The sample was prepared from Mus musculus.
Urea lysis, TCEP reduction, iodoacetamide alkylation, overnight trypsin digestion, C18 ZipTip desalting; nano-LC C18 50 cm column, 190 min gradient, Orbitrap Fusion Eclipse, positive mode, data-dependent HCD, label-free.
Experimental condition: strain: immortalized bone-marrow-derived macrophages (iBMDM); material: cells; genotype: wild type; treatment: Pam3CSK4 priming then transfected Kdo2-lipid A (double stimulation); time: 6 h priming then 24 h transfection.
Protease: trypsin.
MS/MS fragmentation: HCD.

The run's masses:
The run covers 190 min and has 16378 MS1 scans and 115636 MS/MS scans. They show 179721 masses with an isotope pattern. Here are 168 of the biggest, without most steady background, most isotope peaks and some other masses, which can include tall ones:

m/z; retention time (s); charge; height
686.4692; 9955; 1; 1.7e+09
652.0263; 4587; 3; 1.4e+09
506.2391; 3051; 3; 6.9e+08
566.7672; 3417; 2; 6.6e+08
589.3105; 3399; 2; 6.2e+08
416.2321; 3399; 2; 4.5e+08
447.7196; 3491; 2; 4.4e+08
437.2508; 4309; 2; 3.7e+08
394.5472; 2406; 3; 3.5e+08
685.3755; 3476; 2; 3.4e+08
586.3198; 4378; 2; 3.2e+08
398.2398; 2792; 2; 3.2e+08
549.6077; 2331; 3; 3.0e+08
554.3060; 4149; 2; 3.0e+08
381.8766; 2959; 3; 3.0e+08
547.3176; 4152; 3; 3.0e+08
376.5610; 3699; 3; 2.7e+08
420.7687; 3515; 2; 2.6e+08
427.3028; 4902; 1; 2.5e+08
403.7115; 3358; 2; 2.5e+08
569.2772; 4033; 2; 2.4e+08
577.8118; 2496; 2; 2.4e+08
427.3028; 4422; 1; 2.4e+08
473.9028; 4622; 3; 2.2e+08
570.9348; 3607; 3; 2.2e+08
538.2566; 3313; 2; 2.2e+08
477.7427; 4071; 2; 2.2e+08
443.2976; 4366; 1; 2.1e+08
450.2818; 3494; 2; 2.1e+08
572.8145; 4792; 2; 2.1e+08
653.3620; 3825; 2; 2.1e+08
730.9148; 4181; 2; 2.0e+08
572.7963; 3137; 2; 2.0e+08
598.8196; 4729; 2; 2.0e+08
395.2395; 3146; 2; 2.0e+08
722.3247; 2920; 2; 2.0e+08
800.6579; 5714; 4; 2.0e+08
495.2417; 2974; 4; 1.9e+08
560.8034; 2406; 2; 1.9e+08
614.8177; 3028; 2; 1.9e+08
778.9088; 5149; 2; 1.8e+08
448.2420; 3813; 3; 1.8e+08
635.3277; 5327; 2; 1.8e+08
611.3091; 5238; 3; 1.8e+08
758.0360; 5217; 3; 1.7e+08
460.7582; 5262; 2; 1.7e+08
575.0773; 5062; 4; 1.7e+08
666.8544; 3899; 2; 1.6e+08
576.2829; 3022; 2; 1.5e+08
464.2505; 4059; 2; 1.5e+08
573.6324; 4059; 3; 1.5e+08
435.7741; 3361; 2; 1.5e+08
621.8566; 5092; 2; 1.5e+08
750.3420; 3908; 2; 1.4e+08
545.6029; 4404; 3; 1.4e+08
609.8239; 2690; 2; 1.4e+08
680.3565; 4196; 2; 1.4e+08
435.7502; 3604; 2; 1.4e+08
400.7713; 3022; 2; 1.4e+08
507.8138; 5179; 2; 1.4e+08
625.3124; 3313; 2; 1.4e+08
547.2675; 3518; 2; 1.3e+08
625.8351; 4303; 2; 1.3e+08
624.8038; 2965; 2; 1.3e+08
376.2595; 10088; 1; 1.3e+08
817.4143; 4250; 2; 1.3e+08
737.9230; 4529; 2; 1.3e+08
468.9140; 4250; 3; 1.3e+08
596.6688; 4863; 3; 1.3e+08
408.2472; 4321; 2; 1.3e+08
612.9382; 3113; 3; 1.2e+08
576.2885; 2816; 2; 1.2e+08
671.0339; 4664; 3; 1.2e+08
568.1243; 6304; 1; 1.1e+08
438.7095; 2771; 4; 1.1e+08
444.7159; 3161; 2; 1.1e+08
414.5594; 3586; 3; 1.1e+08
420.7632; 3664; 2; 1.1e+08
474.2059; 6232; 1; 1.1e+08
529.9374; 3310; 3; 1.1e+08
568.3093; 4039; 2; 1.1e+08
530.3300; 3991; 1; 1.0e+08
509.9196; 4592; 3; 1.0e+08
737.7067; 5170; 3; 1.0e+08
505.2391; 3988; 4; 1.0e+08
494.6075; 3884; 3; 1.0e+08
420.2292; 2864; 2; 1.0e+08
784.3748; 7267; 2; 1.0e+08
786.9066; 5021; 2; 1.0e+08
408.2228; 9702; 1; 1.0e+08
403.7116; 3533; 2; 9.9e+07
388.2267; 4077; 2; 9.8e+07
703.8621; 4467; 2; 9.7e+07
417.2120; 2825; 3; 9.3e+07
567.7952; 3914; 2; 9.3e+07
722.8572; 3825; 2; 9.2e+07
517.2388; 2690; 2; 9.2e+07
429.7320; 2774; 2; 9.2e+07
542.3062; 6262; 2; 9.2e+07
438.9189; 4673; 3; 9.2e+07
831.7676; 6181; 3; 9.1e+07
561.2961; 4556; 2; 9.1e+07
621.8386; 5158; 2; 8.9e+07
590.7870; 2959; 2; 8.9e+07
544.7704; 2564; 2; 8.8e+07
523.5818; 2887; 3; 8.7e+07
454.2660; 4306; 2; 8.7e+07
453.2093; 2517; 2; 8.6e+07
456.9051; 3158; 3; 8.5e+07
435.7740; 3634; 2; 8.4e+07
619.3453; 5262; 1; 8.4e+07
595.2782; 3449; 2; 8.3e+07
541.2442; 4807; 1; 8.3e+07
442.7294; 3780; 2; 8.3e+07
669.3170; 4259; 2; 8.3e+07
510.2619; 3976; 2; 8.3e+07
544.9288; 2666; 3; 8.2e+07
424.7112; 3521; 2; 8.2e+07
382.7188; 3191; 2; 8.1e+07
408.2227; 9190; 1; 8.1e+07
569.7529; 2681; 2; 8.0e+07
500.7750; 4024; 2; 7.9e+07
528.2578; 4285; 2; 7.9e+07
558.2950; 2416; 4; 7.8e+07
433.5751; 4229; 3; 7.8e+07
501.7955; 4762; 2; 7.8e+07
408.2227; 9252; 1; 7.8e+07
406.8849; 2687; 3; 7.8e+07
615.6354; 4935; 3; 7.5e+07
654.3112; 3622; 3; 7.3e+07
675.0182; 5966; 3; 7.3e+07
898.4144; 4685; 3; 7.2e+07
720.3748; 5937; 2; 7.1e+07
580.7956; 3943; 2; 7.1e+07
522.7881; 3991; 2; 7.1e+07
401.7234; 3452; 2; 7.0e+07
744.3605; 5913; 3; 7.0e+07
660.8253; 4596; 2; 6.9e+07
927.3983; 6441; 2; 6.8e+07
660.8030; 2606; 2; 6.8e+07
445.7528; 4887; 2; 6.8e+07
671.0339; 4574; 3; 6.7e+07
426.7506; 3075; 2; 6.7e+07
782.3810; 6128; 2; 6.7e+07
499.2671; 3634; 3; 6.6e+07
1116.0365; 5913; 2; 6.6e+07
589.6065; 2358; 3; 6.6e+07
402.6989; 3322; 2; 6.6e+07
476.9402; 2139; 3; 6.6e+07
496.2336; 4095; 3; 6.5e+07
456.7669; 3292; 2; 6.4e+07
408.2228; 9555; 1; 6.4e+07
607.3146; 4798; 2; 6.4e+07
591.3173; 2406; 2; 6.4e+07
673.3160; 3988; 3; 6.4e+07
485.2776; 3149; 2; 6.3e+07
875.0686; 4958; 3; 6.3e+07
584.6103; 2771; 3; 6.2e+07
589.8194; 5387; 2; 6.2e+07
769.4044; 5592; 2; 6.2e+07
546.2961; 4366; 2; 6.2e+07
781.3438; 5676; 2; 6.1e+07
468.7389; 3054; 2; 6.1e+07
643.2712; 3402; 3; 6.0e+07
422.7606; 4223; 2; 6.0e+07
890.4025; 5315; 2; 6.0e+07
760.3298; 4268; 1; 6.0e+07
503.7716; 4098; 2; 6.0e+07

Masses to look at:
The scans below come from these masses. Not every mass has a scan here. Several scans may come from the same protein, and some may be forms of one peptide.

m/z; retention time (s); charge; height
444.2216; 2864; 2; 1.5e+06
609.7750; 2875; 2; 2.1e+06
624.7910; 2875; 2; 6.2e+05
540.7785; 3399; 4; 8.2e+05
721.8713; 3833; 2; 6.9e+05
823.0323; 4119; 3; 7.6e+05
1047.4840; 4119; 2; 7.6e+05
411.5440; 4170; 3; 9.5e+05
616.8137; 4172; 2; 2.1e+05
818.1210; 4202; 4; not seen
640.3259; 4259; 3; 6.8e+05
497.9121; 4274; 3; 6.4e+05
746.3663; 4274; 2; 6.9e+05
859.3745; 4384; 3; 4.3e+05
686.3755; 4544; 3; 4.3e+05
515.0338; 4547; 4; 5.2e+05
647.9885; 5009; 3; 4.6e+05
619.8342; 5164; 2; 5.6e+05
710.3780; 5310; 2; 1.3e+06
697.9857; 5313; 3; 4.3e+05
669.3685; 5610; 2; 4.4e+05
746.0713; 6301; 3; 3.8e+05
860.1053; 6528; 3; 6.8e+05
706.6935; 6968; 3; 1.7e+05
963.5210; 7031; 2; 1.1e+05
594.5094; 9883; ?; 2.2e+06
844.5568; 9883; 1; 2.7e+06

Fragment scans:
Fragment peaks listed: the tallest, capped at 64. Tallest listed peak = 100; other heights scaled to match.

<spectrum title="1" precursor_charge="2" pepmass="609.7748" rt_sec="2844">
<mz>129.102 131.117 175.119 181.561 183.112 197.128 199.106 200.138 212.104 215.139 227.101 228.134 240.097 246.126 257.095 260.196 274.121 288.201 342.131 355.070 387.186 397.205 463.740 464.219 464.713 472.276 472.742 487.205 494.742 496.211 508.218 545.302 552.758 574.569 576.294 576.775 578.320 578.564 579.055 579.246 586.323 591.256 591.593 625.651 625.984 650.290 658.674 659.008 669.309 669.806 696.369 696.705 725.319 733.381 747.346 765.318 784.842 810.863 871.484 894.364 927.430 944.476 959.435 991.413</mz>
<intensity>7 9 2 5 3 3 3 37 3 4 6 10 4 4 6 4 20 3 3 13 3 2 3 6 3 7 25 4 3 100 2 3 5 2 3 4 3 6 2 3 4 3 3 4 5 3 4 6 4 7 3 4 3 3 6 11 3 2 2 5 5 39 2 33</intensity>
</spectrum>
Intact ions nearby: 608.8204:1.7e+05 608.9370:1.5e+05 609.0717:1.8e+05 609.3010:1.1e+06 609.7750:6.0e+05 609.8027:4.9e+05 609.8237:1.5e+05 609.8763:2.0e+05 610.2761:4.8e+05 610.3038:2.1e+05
Best match: NIPEDAADM(+15.99)AR - 99%
Interpreted peaks:
175.119 y1
199.106 internal-PE-CO
200.138 a2
227.101 internal-PE
228.134 b2
342.131 internal-PED
487.205 y9-H2O++
496.211 y9++
508.218 y4
552.758 y10++
650.290 y6
765.318 y7
894.364 y8
991.413 y9

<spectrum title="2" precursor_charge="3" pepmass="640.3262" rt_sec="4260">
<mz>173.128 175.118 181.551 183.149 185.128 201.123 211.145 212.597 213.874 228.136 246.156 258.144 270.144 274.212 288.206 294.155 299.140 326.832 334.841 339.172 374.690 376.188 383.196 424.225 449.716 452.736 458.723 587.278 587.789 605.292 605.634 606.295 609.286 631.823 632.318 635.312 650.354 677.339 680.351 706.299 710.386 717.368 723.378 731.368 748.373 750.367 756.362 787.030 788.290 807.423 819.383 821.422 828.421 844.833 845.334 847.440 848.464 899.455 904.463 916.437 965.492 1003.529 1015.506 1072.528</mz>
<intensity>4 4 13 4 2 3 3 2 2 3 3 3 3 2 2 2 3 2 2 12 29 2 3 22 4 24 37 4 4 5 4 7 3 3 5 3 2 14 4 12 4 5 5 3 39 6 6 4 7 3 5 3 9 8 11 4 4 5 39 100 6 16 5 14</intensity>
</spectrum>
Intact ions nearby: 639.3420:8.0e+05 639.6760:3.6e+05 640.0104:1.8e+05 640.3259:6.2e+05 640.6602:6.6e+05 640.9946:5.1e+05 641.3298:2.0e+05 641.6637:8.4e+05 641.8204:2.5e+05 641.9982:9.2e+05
Best match: H(+57.02)VSPAGAAVGVPLSEDEAR - 45%; alternatively (+57.02)-HVSPAGAAVGVPLSEDEAR - 25%
The peaks do not settle the modification site.
Interpreted peaks for the leading candidate:
173.128 internal-LS-CO
175.118 y1
183.149 internal-PL-CO
201.123 internal-LS
211.145 internal-PL
228.136 internal-AVG
246.156 y2
294.155 b2
339.172 b7++
374.690 b8++
424.225 b9++
449.716 y8-H2O++
452.736 b10++
458.723 y8++
606.295 b6
677.339 b7
706.299 y6
748.373 b8
819.383 y7
847.440 b9
904.463 b10
916.437 y8
1003.529 b11
1015.506 y9
1072.528 y10

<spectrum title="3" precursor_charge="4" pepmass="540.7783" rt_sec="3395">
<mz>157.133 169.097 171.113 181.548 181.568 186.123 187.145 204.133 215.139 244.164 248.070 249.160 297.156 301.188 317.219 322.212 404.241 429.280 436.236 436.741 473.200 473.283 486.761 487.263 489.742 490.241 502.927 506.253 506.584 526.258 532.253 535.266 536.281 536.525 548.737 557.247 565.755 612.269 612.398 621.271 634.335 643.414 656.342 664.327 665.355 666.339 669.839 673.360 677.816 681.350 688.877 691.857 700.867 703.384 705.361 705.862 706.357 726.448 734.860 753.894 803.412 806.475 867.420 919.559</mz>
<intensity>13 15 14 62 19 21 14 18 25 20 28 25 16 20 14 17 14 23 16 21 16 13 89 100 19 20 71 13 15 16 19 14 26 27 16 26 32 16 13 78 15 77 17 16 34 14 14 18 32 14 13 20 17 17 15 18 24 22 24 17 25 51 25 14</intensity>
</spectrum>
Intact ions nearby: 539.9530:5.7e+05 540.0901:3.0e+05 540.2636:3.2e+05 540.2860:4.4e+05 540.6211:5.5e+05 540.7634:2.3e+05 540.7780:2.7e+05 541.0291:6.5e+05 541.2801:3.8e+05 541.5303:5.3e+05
Best match: YGM(+15.99)NPHQTPAQLYTLK(+57.02)PK - 25%; alternatively YGM(+15.99)NPHQTPAQLYTLKPK(+57.02) - 5%
The peaks do not settle the modification site.
Interpreted peaks for the leading candidate:
215.139 y5+++
244.164 y2
297.156 internal-PAQ
322.212 y5++
429.280 y3
473.200 b8++
536.281 p-H2O++++
536.525 p-NH3++++
548.737 b10-NH3++
557.247 b10++
612.269 b11-H2O++
621.271 b11++
643.414 y5
666.339 y17+++
677.816 b12++
806.475 y6
919.559 y7

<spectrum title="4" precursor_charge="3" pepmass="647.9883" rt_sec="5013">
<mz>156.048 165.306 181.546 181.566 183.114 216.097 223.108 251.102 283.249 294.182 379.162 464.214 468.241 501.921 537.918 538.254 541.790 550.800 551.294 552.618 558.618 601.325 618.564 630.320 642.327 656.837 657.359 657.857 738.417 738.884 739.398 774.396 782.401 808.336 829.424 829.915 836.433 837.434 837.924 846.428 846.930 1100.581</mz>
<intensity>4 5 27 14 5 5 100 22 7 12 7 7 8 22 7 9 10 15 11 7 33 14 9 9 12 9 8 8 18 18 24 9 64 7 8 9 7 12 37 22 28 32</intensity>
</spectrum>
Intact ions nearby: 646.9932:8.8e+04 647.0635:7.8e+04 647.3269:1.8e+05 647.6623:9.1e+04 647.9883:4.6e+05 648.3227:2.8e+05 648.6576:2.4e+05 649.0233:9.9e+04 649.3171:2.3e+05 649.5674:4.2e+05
Best match: SYQSFQTPQHPSFLFK - 90%
Interpreted peaks:
216.097 internal-QS
223.108 a2
251.102 b2
294.182 y2
379.162 b3
464.214 internal-SFQT
541.790 y9-H2O++
550.800 y9++
601.325 y10++
656.837 y11-NH3++
738.417 y6
738.884 y12++
782.401 y13++
837.434 y14-H2O++
837.924 y14-NH3++
846.428 y14++
846.930 y14++ M+1
1100.581 y9

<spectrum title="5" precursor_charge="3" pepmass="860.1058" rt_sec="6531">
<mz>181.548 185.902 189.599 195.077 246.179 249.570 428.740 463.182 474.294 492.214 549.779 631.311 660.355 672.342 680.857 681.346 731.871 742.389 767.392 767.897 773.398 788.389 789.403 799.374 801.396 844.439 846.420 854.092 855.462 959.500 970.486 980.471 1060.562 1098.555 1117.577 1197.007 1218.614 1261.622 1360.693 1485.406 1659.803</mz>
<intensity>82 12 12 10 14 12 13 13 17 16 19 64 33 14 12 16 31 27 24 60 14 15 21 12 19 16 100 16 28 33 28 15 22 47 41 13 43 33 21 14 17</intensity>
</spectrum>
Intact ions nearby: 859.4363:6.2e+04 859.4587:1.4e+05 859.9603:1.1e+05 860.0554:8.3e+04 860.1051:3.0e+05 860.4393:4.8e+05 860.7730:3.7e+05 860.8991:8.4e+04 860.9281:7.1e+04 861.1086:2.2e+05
Best match: RAEISNAIDQYVTGTIGEGEDLVK - 99%
Interpreted peaks:
246.179 y2
474.294 y4
549.779 b10++
631.311 b11++
660.355 y6
672.342 b12-NH3++
680.857 b12++
731.871 y14-H2O++
742.389 b7
789.403 y7
801.396 b15-H2O++
846.420 y8
854.092 p-H2O+++
855.462 b8
959.500 y9
970.486 b9
1060.562 y10
1098.555 b10
1117.577 y11
1218.614 y12
1261.622 b11
1360.693 b12

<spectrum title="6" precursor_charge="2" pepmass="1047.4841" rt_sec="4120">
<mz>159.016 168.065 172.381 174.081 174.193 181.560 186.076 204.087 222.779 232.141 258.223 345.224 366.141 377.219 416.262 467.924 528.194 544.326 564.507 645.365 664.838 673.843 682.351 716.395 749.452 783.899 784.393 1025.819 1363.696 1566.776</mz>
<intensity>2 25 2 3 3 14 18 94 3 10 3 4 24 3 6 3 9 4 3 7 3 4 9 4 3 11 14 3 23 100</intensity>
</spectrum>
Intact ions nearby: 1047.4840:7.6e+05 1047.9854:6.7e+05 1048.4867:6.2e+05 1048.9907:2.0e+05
Best match: ALGYEN(+730.26)ATQALGR - 90%
Interpreted peaks:
168.065 HexNAc-2H2O oxonium
186.076 HexNAc-H2O oxonium
204.087 HexNAc oxonium
232.141 y2
345.224 y3
366.141 HexHexNAc oxonium
416.262 y4
528.194 Hex2HexNAc oxonium
544.326 y5
645.365 y6
682.351 Y0++
716.395 y7
783.899 Y1++
1363.696 Y0
1566.776 Y1

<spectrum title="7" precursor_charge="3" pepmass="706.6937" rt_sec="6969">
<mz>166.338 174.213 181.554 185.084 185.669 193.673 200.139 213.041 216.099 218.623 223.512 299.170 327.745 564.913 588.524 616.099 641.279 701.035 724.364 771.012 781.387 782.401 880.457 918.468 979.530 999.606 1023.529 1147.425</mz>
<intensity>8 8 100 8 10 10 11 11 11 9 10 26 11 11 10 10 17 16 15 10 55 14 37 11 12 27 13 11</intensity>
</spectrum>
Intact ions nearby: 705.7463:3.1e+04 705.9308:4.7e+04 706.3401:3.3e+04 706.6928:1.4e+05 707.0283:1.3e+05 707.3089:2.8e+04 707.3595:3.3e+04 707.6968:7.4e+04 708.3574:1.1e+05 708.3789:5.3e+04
Best match: TNPEAQALWQVVGSSVIM(+31.99)R - 35%
Interpreted peaks:
216.099 b2
641.279 b6
724.364 y6
781.387 y7
880.457 y8
979.530 y9

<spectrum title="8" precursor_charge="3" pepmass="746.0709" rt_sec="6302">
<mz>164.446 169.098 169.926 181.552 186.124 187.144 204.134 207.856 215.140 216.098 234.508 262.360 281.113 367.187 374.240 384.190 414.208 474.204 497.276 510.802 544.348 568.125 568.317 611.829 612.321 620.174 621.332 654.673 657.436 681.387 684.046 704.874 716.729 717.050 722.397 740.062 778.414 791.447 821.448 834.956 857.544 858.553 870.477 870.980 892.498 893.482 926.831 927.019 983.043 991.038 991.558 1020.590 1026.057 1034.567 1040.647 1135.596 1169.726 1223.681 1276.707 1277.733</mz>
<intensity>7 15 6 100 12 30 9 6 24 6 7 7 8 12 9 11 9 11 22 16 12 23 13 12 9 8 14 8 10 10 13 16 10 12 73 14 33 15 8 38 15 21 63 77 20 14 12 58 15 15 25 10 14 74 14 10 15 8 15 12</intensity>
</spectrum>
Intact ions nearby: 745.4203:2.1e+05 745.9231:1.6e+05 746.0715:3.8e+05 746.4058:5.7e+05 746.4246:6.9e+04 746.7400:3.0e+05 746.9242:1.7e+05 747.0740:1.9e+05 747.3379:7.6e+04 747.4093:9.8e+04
Best match: APSQLALFSVSDKTGLVEFAR - 99%
Interpreted peaks:
169.098 b2
216.098 internal-SQ
384.190 b4
497.276 b5
510.802 y9++
568.317 b6
611.829 y11++
621.332 y5
681.387 b7
704.874 y13++
722.397 y20+++
740.062 p-H2O+++
778.414 y14++
791.447 y7
834.956 y15++
870.477 y16++
870.980 y16++ M+1
892.498 y8
927.019 y17++
991.038 y18++
1020.590 y9
1026.057 y19-NH3++
1034.567 y19++

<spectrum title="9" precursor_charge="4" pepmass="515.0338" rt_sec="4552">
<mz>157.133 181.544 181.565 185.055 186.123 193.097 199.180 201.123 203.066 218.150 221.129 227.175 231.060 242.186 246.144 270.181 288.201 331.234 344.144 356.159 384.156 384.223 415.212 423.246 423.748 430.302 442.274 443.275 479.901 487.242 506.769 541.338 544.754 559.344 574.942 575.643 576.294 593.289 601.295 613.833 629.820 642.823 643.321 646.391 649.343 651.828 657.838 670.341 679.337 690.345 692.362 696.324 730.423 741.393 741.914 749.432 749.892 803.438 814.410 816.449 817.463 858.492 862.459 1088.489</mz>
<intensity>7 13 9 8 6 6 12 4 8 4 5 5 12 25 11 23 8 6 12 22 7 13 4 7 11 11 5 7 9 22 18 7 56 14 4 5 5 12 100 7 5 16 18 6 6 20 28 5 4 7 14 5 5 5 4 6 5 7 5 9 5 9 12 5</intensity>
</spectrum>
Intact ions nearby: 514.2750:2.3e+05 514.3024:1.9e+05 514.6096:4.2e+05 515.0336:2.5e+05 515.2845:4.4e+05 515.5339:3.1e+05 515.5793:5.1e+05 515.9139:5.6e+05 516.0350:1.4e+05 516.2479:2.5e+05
Best match: KTM(+15.99)QALEFHTVPVEVLAK - 90%
Interpreted peaks:
201.123 y2-NH3
218.150 y2
331.234 y3
430.302 y4
541.338 y5-H2O
559.344 y5
576.294 b15+++
593.289 b10-H2O++
642.823 b11-H2O++
643.321 b11-NH3++
651.828 b11++
749.892 b13++
814.410 b14++

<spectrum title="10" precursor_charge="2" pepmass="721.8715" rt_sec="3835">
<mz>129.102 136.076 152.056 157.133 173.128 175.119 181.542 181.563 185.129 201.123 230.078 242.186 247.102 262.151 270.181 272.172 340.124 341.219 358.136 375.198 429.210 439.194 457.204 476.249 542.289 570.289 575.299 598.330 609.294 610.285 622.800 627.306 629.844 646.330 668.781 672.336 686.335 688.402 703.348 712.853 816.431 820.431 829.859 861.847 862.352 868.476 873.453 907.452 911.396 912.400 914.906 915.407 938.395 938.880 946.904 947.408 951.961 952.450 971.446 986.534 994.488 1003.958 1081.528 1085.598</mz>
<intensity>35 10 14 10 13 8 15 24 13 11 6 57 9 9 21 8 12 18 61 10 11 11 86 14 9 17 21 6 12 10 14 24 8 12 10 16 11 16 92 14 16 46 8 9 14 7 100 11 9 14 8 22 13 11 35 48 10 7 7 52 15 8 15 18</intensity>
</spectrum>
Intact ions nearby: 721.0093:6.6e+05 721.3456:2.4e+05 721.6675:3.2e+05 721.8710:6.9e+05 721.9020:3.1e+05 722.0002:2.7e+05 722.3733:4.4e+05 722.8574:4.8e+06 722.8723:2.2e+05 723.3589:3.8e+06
Best match: (+57.02)-DGQVIGIGAGQQSR - 40%; alternatively D(+57.02)GQVIGIGAGQQSR - 30%
The peaks do not settle the modification site.
Interpreted peaks for the leading candidate:
175.119 y1
230.078 b2
262.151 y2
270.181 internal-VIG
340.124 b3-H2O
341.219 internal-QVI
358.136 b3
429.210 a4
439.194 b4-H2O
457.204 b4
542.289 a5
570.289 b5
598.330 y12-H2O++
609.294 b6-H2O
610.285 b6-NH3
627.306 b6
646.330 y6
703.348 y7
816.431 y8
873.453 y9
907.452 b10-H2O
986.534 y10
1085.598 y11

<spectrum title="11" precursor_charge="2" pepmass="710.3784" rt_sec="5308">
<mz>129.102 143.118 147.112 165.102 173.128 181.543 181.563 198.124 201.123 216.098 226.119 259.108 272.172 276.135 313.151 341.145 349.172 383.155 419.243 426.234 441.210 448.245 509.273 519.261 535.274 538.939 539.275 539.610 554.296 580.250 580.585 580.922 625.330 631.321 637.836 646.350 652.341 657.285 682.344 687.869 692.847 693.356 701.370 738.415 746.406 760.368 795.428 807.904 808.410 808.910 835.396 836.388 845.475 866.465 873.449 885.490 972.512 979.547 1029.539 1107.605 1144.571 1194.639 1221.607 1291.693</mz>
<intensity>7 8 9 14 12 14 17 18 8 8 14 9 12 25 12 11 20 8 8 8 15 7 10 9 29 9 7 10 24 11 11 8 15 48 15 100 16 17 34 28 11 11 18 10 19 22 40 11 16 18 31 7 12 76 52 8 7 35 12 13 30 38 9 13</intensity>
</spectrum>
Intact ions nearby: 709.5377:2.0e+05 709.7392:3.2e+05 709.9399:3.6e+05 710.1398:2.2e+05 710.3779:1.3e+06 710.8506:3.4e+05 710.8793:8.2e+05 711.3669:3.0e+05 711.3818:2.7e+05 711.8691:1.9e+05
Best match: (+57.02)-APSQLALFSVSDK - 80%
Interpreted peaks:
129.102 y1-H2O
147.112 y1
198.124 a2
216.098 internal-SQ
226.119 b2
313.151 b3
349.172 y3
426.234 internal-PSQL
441.210 b4
448.245 y4
535.274 y5
554.296 b5
625.330 b6
637.836 y12-NH3++
646.350 y12++
682.344 y6
701.370 p-H2O++
738.415 b7
795.428 y7
866.465 y8
885.490 b8
972.512 b9
979.547 y9
1107.605 y10
1194.639 y11
1291.693 y12

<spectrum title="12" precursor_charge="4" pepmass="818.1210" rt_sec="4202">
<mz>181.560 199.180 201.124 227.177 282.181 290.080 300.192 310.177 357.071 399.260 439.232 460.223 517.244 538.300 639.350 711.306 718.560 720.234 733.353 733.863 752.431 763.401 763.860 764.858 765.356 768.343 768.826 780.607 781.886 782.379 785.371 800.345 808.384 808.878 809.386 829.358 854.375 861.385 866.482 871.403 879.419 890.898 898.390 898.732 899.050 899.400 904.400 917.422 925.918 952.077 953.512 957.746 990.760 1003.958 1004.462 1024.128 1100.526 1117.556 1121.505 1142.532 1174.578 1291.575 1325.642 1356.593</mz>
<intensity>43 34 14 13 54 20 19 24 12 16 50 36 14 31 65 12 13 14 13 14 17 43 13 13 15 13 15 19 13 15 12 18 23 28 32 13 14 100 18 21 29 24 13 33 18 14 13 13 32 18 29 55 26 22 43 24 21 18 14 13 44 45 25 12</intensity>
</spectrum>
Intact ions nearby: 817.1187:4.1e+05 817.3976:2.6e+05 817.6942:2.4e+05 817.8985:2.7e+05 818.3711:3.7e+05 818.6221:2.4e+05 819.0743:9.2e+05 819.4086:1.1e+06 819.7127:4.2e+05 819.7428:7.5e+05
Best match: VTVVC(+57.02)EPEDYAGVAAEM(+15.99)HGSDSKDTSLETR - 90%
Interpreted peaks:
201.124 b2
282.181 b3-H2O
300.192 b3
399.260 b4
460.223 internal-TVVC(+57.02)
861.385 y24+++
904.400 y25+++
925.918 y17++
957.746 y26+++
990.760 y27+++
1003.958 y19++
1004.462 y19++ M+1
1291.575 y24++

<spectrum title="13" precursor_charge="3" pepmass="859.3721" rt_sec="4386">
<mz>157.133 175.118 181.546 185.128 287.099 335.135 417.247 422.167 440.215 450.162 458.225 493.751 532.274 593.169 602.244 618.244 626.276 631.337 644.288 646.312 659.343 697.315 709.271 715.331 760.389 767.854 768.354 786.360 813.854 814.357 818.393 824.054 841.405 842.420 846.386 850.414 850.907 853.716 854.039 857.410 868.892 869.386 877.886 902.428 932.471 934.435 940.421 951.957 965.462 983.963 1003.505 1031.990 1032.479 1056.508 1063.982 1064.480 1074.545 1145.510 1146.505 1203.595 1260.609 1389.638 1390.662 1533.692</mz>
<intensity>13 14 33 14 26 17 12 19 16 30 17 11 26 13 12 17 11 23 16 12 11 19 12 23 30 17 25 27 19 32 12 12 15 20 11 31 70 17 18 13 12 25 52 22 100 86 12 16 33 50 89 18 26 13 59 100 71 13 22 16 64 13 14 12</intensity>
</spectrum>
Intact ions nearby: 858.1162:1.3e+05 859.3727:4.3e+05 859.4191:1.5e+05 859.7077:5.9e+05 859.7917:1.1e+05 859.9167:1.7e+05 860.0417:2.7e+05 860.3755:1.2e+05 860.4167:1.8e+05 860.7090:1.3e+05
Best match: N(+0.98)GNYC(+57.02)VLQM(+15.99)DQSYKPDENEVR - 80%; alternatively NGN(+0.98)YC(+57.02)VLQM(+15.99)DQSYKPDENEVR - 10%
The peaks do not settle the modification site.
Interpreted peaks for the leading candidate:
175.118 y1
287.099 b3
335.135 internal-GNY
422.167 a4
450.162 b4
493.751 y8++
593.169 b5-NH3
646.312 y5
709.271 b6
813.854 y13++
814.357 y13++ M+1
868.892 y14-H2O++
869.386 y14-NH3++
877.886 y14++
902.428 y15-CH4SO++
934.435 y15++
983.963 y16++
1063.982 y17++
1064.480 y17++ M+1
1145.510 y18++

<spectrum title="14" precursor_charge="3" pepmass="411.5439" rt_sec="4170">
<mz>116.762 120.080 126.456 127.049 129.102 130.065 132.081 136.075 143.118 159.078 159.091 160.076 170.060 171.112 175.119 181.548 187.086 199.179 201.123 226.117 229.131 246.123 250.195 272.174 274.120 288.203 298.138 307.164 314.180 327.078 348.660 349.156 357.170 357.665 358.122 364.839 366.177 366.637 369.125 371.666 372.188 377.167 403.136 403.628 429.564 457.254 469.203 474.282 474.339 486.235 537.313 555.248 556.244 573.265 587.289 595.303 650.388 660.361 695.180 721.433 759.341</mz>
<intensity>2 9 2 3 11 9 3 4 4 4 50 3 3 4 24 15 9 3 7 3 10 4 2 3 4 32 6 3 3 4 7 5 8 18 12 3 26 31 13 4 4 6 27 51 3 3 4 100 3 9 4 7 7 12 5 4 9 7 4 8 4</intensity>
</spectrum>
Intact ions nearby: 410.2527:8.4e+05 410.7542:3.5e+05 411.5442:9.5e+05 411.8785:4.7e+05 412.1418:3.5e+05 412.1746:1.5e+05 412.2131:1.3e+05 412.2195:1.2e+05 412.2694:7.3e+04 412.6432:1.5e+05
Best match: GDKANSWWLR - 99%
Interpreted peaks:
159.091 imm. W
175.119 y1
229.131 y3-NH3++
246.123 internal-SW-CO
274.120 internal-SW
288.203 y2
314.180 internal-KAN
372.188 b4
457.254 y3-NH3
469.203 b5-NH3
474.282 y3
486.235 b5
555.248 b6-H2O
573.265 b6
660.361 y4
759.341 b7

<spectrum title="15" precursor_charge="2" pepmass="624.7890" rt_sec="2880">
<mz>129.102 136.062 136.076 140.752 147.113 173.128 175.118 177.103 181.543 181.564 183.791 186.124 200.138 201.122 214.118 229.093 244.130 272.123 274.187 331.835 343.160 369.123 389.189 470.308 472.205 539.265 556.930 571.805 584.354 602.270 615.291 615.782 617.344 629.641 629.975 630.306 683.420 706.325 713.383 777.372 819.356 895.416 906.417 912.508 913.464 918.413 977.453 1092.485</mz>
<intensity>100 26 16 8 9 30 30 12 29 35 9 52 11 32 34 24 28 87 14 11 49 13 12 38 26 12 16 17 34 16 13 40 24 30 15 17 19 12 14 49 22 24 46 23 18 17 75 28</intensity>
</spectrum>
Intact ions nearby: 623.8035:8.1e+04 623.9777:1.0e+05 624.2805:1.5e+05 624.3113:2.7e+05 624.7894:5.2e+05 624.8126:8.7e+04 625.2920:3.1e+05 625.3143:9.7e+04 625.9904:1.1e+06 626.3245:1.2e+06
Best match: (+57.02)-VDAEC(+57.02)M(+15.99)PVVR - 90%
Interpreted peaks:
129.102 a1
175.118 y1
244.130 a2
272.123 b2
274.187 y2
343.160 b3
389.189 y6++
470.308 y4
472.205 b4
615.782 p-H2O++
617.344 y5
777.372 y6
906.417 y7
977.453 y8
1092.485 y9

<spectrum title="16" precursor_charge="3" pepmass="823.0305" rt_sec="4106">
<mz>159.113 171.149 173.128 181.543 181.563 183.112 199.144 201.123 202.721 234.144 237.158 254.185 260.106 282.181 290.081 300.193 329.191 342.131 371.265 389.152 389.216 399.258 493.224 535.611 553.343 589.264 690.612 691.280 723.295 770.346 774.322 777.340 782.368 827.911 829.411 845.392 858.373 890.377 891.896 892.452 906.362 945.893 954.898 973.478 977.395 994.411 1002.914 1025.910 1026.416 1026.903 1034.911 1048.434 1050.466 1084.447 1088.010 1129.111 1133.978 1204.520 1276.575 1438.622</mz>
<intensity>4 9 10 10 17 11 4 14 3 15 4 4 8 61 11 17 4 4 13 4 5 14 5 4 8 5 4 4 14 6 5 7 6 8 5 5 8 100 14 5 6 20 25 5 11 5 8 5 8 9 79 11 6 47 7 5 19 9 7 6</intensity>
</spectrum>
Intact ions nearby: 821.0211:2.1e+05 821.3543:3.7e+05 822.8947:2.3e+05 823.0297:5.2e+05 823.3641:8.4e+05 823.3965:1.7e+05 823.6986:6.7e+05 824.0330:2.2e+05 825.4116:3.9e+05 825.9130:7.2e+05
Against scan 12, this peptide measures about 802.39 Da lighter. Shared peaks include that scan's b2, b3 and b4. Moved by the same mass, divided by the ion's charge: scan 12's y24++ to 890.377 (y17++ here), y27+++ to 723.295 (y20+++ here).
Best match: VTVVC(+57.02)EPEDYAGVAAEM(+15.99)HGSDSK - 99%
Interpreted peaks:
171.149 internal-VV-CO
173.128 a2
183.112 b2-H2O
199.144 internal-VV
201.123 b2
234.144 y2
260.106 internal-VC(+57.02)
282.181 b3-H2O
290.081 internal-C(+57.02)E
300.193 b3
342.131 internal-PED
371.265 a4
399.258 b4
493.224 y5
723.295 y20+++
858.373 y17-CH4SO++
890.377 y17++
906.362 y8
945.893 y18-H2O++
954.898 y18++
977.395 y9
1002.914 y19-CH4SO++
1025.910 y19-H2O++
1026.416 y19-H2O++ M+1
1034.911 y19++
1048.434 y10
1084.447 y20++
1133.978 y21++
1204.520 y12
1438.622 y14

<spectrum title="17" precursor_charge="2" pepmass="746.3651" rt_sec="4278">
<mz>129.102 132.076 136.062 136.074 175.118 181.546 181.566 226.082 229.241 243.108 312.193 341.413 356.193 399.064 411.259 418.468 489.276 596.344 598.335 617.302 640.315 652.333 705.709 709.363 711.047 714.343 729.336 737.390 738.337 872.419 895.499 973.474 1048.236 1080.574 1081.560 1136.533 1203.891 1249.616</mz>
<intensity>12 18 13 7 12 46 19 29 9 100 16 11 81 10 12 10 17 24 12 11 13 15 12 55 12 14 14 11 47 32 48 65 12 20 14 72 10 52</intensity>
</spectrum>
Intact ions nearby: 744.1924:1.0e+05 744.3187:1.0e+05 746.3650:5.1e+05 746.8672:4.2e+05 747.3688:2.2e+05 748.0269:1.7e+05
Best match: NQLYTYGYGSVAR - 99%
Interpreted peaks:
136.074 imm. Y
175.118 y1
226.082 b2-NH3
243.108 b2
356.193 b3
489.276 y5
652.333 y6
709.363 y7
872.419 y8
973.474 y9
1136.533 y10
1249.616 y11

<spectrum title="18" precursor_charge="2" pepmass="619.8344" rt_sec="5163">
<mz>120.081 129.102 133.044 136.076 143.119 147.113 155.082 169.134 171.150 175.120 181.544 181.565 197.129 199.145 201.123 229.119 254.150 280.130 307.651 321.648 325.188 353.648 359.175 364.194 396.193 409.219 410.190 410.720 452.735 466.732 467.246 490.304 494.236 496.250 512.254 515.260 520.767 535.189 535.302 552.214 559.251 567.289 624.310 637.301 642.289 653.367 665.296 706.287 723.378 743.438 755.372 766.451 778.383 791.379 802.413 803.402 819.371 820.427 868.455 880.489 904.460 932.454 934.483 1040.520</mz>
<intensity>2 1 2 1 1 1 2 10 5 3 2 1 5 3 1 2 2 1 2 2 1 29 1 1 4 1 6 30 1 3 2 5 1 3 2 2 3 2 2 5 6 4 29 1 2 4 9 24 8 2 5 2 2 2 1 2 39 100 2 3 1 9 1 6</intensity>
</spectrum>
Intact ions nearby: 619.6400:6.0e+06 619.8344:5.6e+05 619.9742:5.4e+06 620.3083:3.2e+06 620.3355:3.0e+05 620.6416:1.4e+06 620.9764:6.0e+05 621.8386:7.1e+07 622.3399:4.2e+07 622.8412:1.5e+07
Best match: VVC(+57.02)NLYPFVK - 90%
Interpreted peaks:
120.081 imm. F
129.102 y1-H2O
133.044 imm. C(cam)
136.076 imm. Y
147.113 y1
171.150 a2
199.145 b2
359.175 b3
490.304 y4
512.254 y8-NH3++
520.767 y8++
653.367 y5
766.451 y6
880.489 y7
1040.520 y8

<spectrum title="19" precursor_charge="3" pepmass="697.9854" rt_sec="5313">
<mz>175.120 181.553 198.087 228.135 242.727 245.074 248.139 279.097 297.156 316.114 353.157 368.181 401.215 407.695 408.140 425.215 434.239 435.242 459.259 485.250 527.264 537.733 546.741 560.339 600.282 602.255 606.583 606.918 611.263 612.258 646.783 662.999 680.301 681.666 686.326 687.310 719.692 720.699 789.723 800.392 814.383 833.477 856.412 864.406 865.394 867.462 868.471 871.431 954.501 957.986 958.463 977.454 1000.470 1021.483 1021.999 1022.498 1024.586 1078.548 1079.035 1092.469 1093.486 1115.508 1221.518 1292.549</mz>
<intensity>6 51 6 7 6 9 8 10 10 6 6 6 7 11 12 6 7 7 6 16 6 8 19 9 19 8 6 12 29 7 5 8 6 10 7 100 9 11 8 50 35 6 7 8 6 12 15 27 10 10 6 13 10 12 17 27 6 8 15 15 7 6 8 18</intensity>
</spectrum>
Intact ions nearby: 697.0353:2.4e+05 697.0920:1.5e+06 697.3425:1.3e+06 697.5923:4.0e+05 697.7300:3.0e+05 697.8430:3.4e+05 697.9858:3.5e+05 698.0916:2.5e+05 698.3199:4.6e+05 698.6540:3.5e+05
Best match: AFTH(+57.02)TAQYDEAISDYFR - 50%; alternatively (+57.02)-AFTHTAQYDEAISDYFR - 10%
The peaks do not settle the modification site.
Interpreted peaks for the leading candidate:
175.120 y1
279.097 internal-YD
316.114 internal-DEA
407.695 b7++
408.140 internal-YDE
485.250 y3
537.733 b9-H2O++
546.741 b9++
600.282 y4
602.255 b10-H2O++
611.263 b10++
646.783 b11++
686.326 b6
687.310 y5
800.392 y6
814.383 b7
871.431 y7
977.454 b8
1000.470 y8
1092.469 b9
1115.508 y9
1221.518 b10
1292.549 b11

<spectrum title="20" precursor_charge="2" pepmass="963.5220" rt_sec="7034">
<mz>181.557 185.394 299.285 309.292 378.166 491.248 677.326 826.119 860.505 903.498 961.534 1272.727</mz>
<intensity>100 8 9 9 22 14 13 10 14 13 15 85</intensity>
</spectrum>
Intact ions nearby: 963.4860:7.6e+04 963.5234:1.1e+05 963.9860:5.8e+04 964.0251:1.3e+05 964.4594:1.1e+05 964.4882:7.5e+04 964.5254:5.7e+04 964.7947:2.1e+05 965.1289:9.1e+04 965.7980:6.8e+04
Best match: VYDLYPTLTPLAVAYAR - 90%
Interpreted peaks:
378.166 b3
491.248 b4
860.505 y8
961.534 y9
1272.727 y12

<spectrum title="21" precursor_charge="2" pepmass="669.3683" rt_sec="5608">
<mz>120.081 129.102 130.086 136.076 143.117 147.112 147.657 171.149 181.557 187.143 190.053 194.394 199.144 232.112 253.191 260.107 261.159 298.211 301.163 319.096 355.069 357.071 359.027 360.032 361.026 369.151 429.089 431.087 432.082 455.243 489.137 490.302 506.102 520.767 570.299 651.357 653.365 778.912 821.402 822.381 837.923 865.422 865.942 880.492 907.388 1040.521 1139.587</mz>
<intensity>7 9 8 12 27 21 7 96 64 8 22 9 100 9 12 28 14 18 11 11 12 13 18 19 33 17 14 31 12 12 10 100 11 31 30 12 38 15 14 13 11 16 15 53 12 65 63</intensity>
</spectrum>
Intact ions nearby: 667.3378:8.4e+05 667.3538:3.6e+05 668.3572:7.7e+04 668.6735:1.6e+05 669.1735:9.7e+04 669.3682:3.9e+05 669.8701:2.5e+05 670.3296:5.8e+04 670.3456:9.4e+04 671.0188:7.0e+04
Relative to scan 18, the neutral mass is about 99.07 Da heavier. Shared peaks include scan 18's b2, y1, y4, y5, y7, y8 and y8++.
Best match: VVVC(+57.02)NLYPFVK - 99%
Interpreted peaks:
120.081 imm. F
129.102 y1-H2O
130.086 y1-NH3
136.076 imm. Y
147.112 y1
171.149 a2
199.144 b2
232.112 internal-VC(+57.02)-CO
260.107 internal-VC(+57.02)
298.211 b3
490.302 y4
520.767 y8++
570.299 y9++
653.365 y5
880.492 y7
1040.521 y8
1139.587 y9

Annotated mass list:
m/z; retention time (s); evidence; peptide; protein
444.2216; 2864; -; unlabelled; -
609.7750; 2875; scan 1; NIPEDAADM(+15.99)AR; Atic
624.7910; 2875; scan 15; (+57.02)-VDAEC(+57.02)M(+15.99)PVVR; Lgals3bp
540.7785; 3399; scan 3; YGM(+15.99)NPHQTPAQLYTLK(+57.02)PK (only a guess); Atic, if the peptide is right
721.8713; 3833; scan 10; (+57.02)-DGQVIGIGAGQQSR (only a guess); Atic, if the peptide is right
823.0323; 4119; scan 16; VTVVC(+57.02)EPEDYAGVAAEM(+15.99)HGSDSK; Atic
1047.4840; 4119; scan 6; ALGYEN(+730.26)ATQALGR; Lgals3bp
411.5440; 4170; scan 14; GDKANSWWLR; Atic
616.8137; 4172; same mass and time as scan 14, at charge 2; GDKANSWWLR; Atic
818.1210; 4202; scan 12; VTVVC(+57.02)EPEDYAGVAAEM(+15.99)HGSDSKDTSLETR; Atic
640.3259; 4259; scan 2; H(+57.02)VSPAGAAVGVPLSEDEAR (only a guess); Atic, if the peptide is right
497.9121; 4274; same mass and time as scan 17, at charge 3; NQLYTYGYGSVAR; Lgals3bp
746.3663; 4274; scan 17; NQLYTYGYGSVAR; Lgals3bp
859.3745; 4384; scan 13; N(+0.98)GNYC(+57.02)VLQM(+15.99)DQSYKPDENEVR (site uncertain); Atic
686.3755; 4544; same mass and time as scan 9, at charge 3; KTM(+15.99)QALEFHTVPVEVLAK; Lgals3bp
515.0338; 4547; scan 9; KTM(+15.99)QALEFHTVPVEVLAK; Lgals3bp
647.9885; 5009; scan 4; SYQSFQTPQHPSFLFK; Lgals3bp
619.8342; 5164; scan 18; VVC(+57.02)NLYPFVK; Atic
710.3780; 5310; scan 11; (+57.02)-APSQLALFSVSDK (uncertain); Atic, if the peptide is right
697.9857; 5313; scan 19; AFTH(+57.02)TAQYDEAISDYFR (uncertain); Atic, if the peptide is right
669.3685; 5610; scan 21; VVVC(+57.02)NLYPFVK; Atic
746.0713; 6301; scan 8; APSQLALFSVSDKTGLVEFAR; Atic
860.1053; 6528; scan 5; RAEISNAIDQYVTGTIGEGEDLVK; Atic
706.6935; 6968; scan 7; TNPEAQALWQVVGSSVIM(+31.99)R (only a guess); Lgals3bp, if the peptide is right
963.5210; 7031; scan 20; VYDLYPTLTPLAVAYAR; Atic
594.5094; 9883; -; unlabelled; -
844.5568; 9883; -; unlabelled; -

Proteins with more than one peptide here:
- Scans 1, 5, 8, 12, 13, 14, 16, 18, 20 and 21: 10 peptides of Bifunctional purine biosynthesis protein ATIC (Atic, Q9CWJ9). These scans cover residues 2-22, 80-90, 98-108, 142-171, 289-305, 359-379, 459-468 and 484-507 of its 592 residues. Scans 2, 3, 10, 11 and 19 may belong here too.
- Scans 4, 6, 9, 15 and 17: 5 peptides of Galectin-3-binding protein (Lgals3bp, Q07797). These scans cover residues 64-76, 197-206, 376-393, 434-446 and 449-464 of its 577 residues. Scan 7 may belong here too.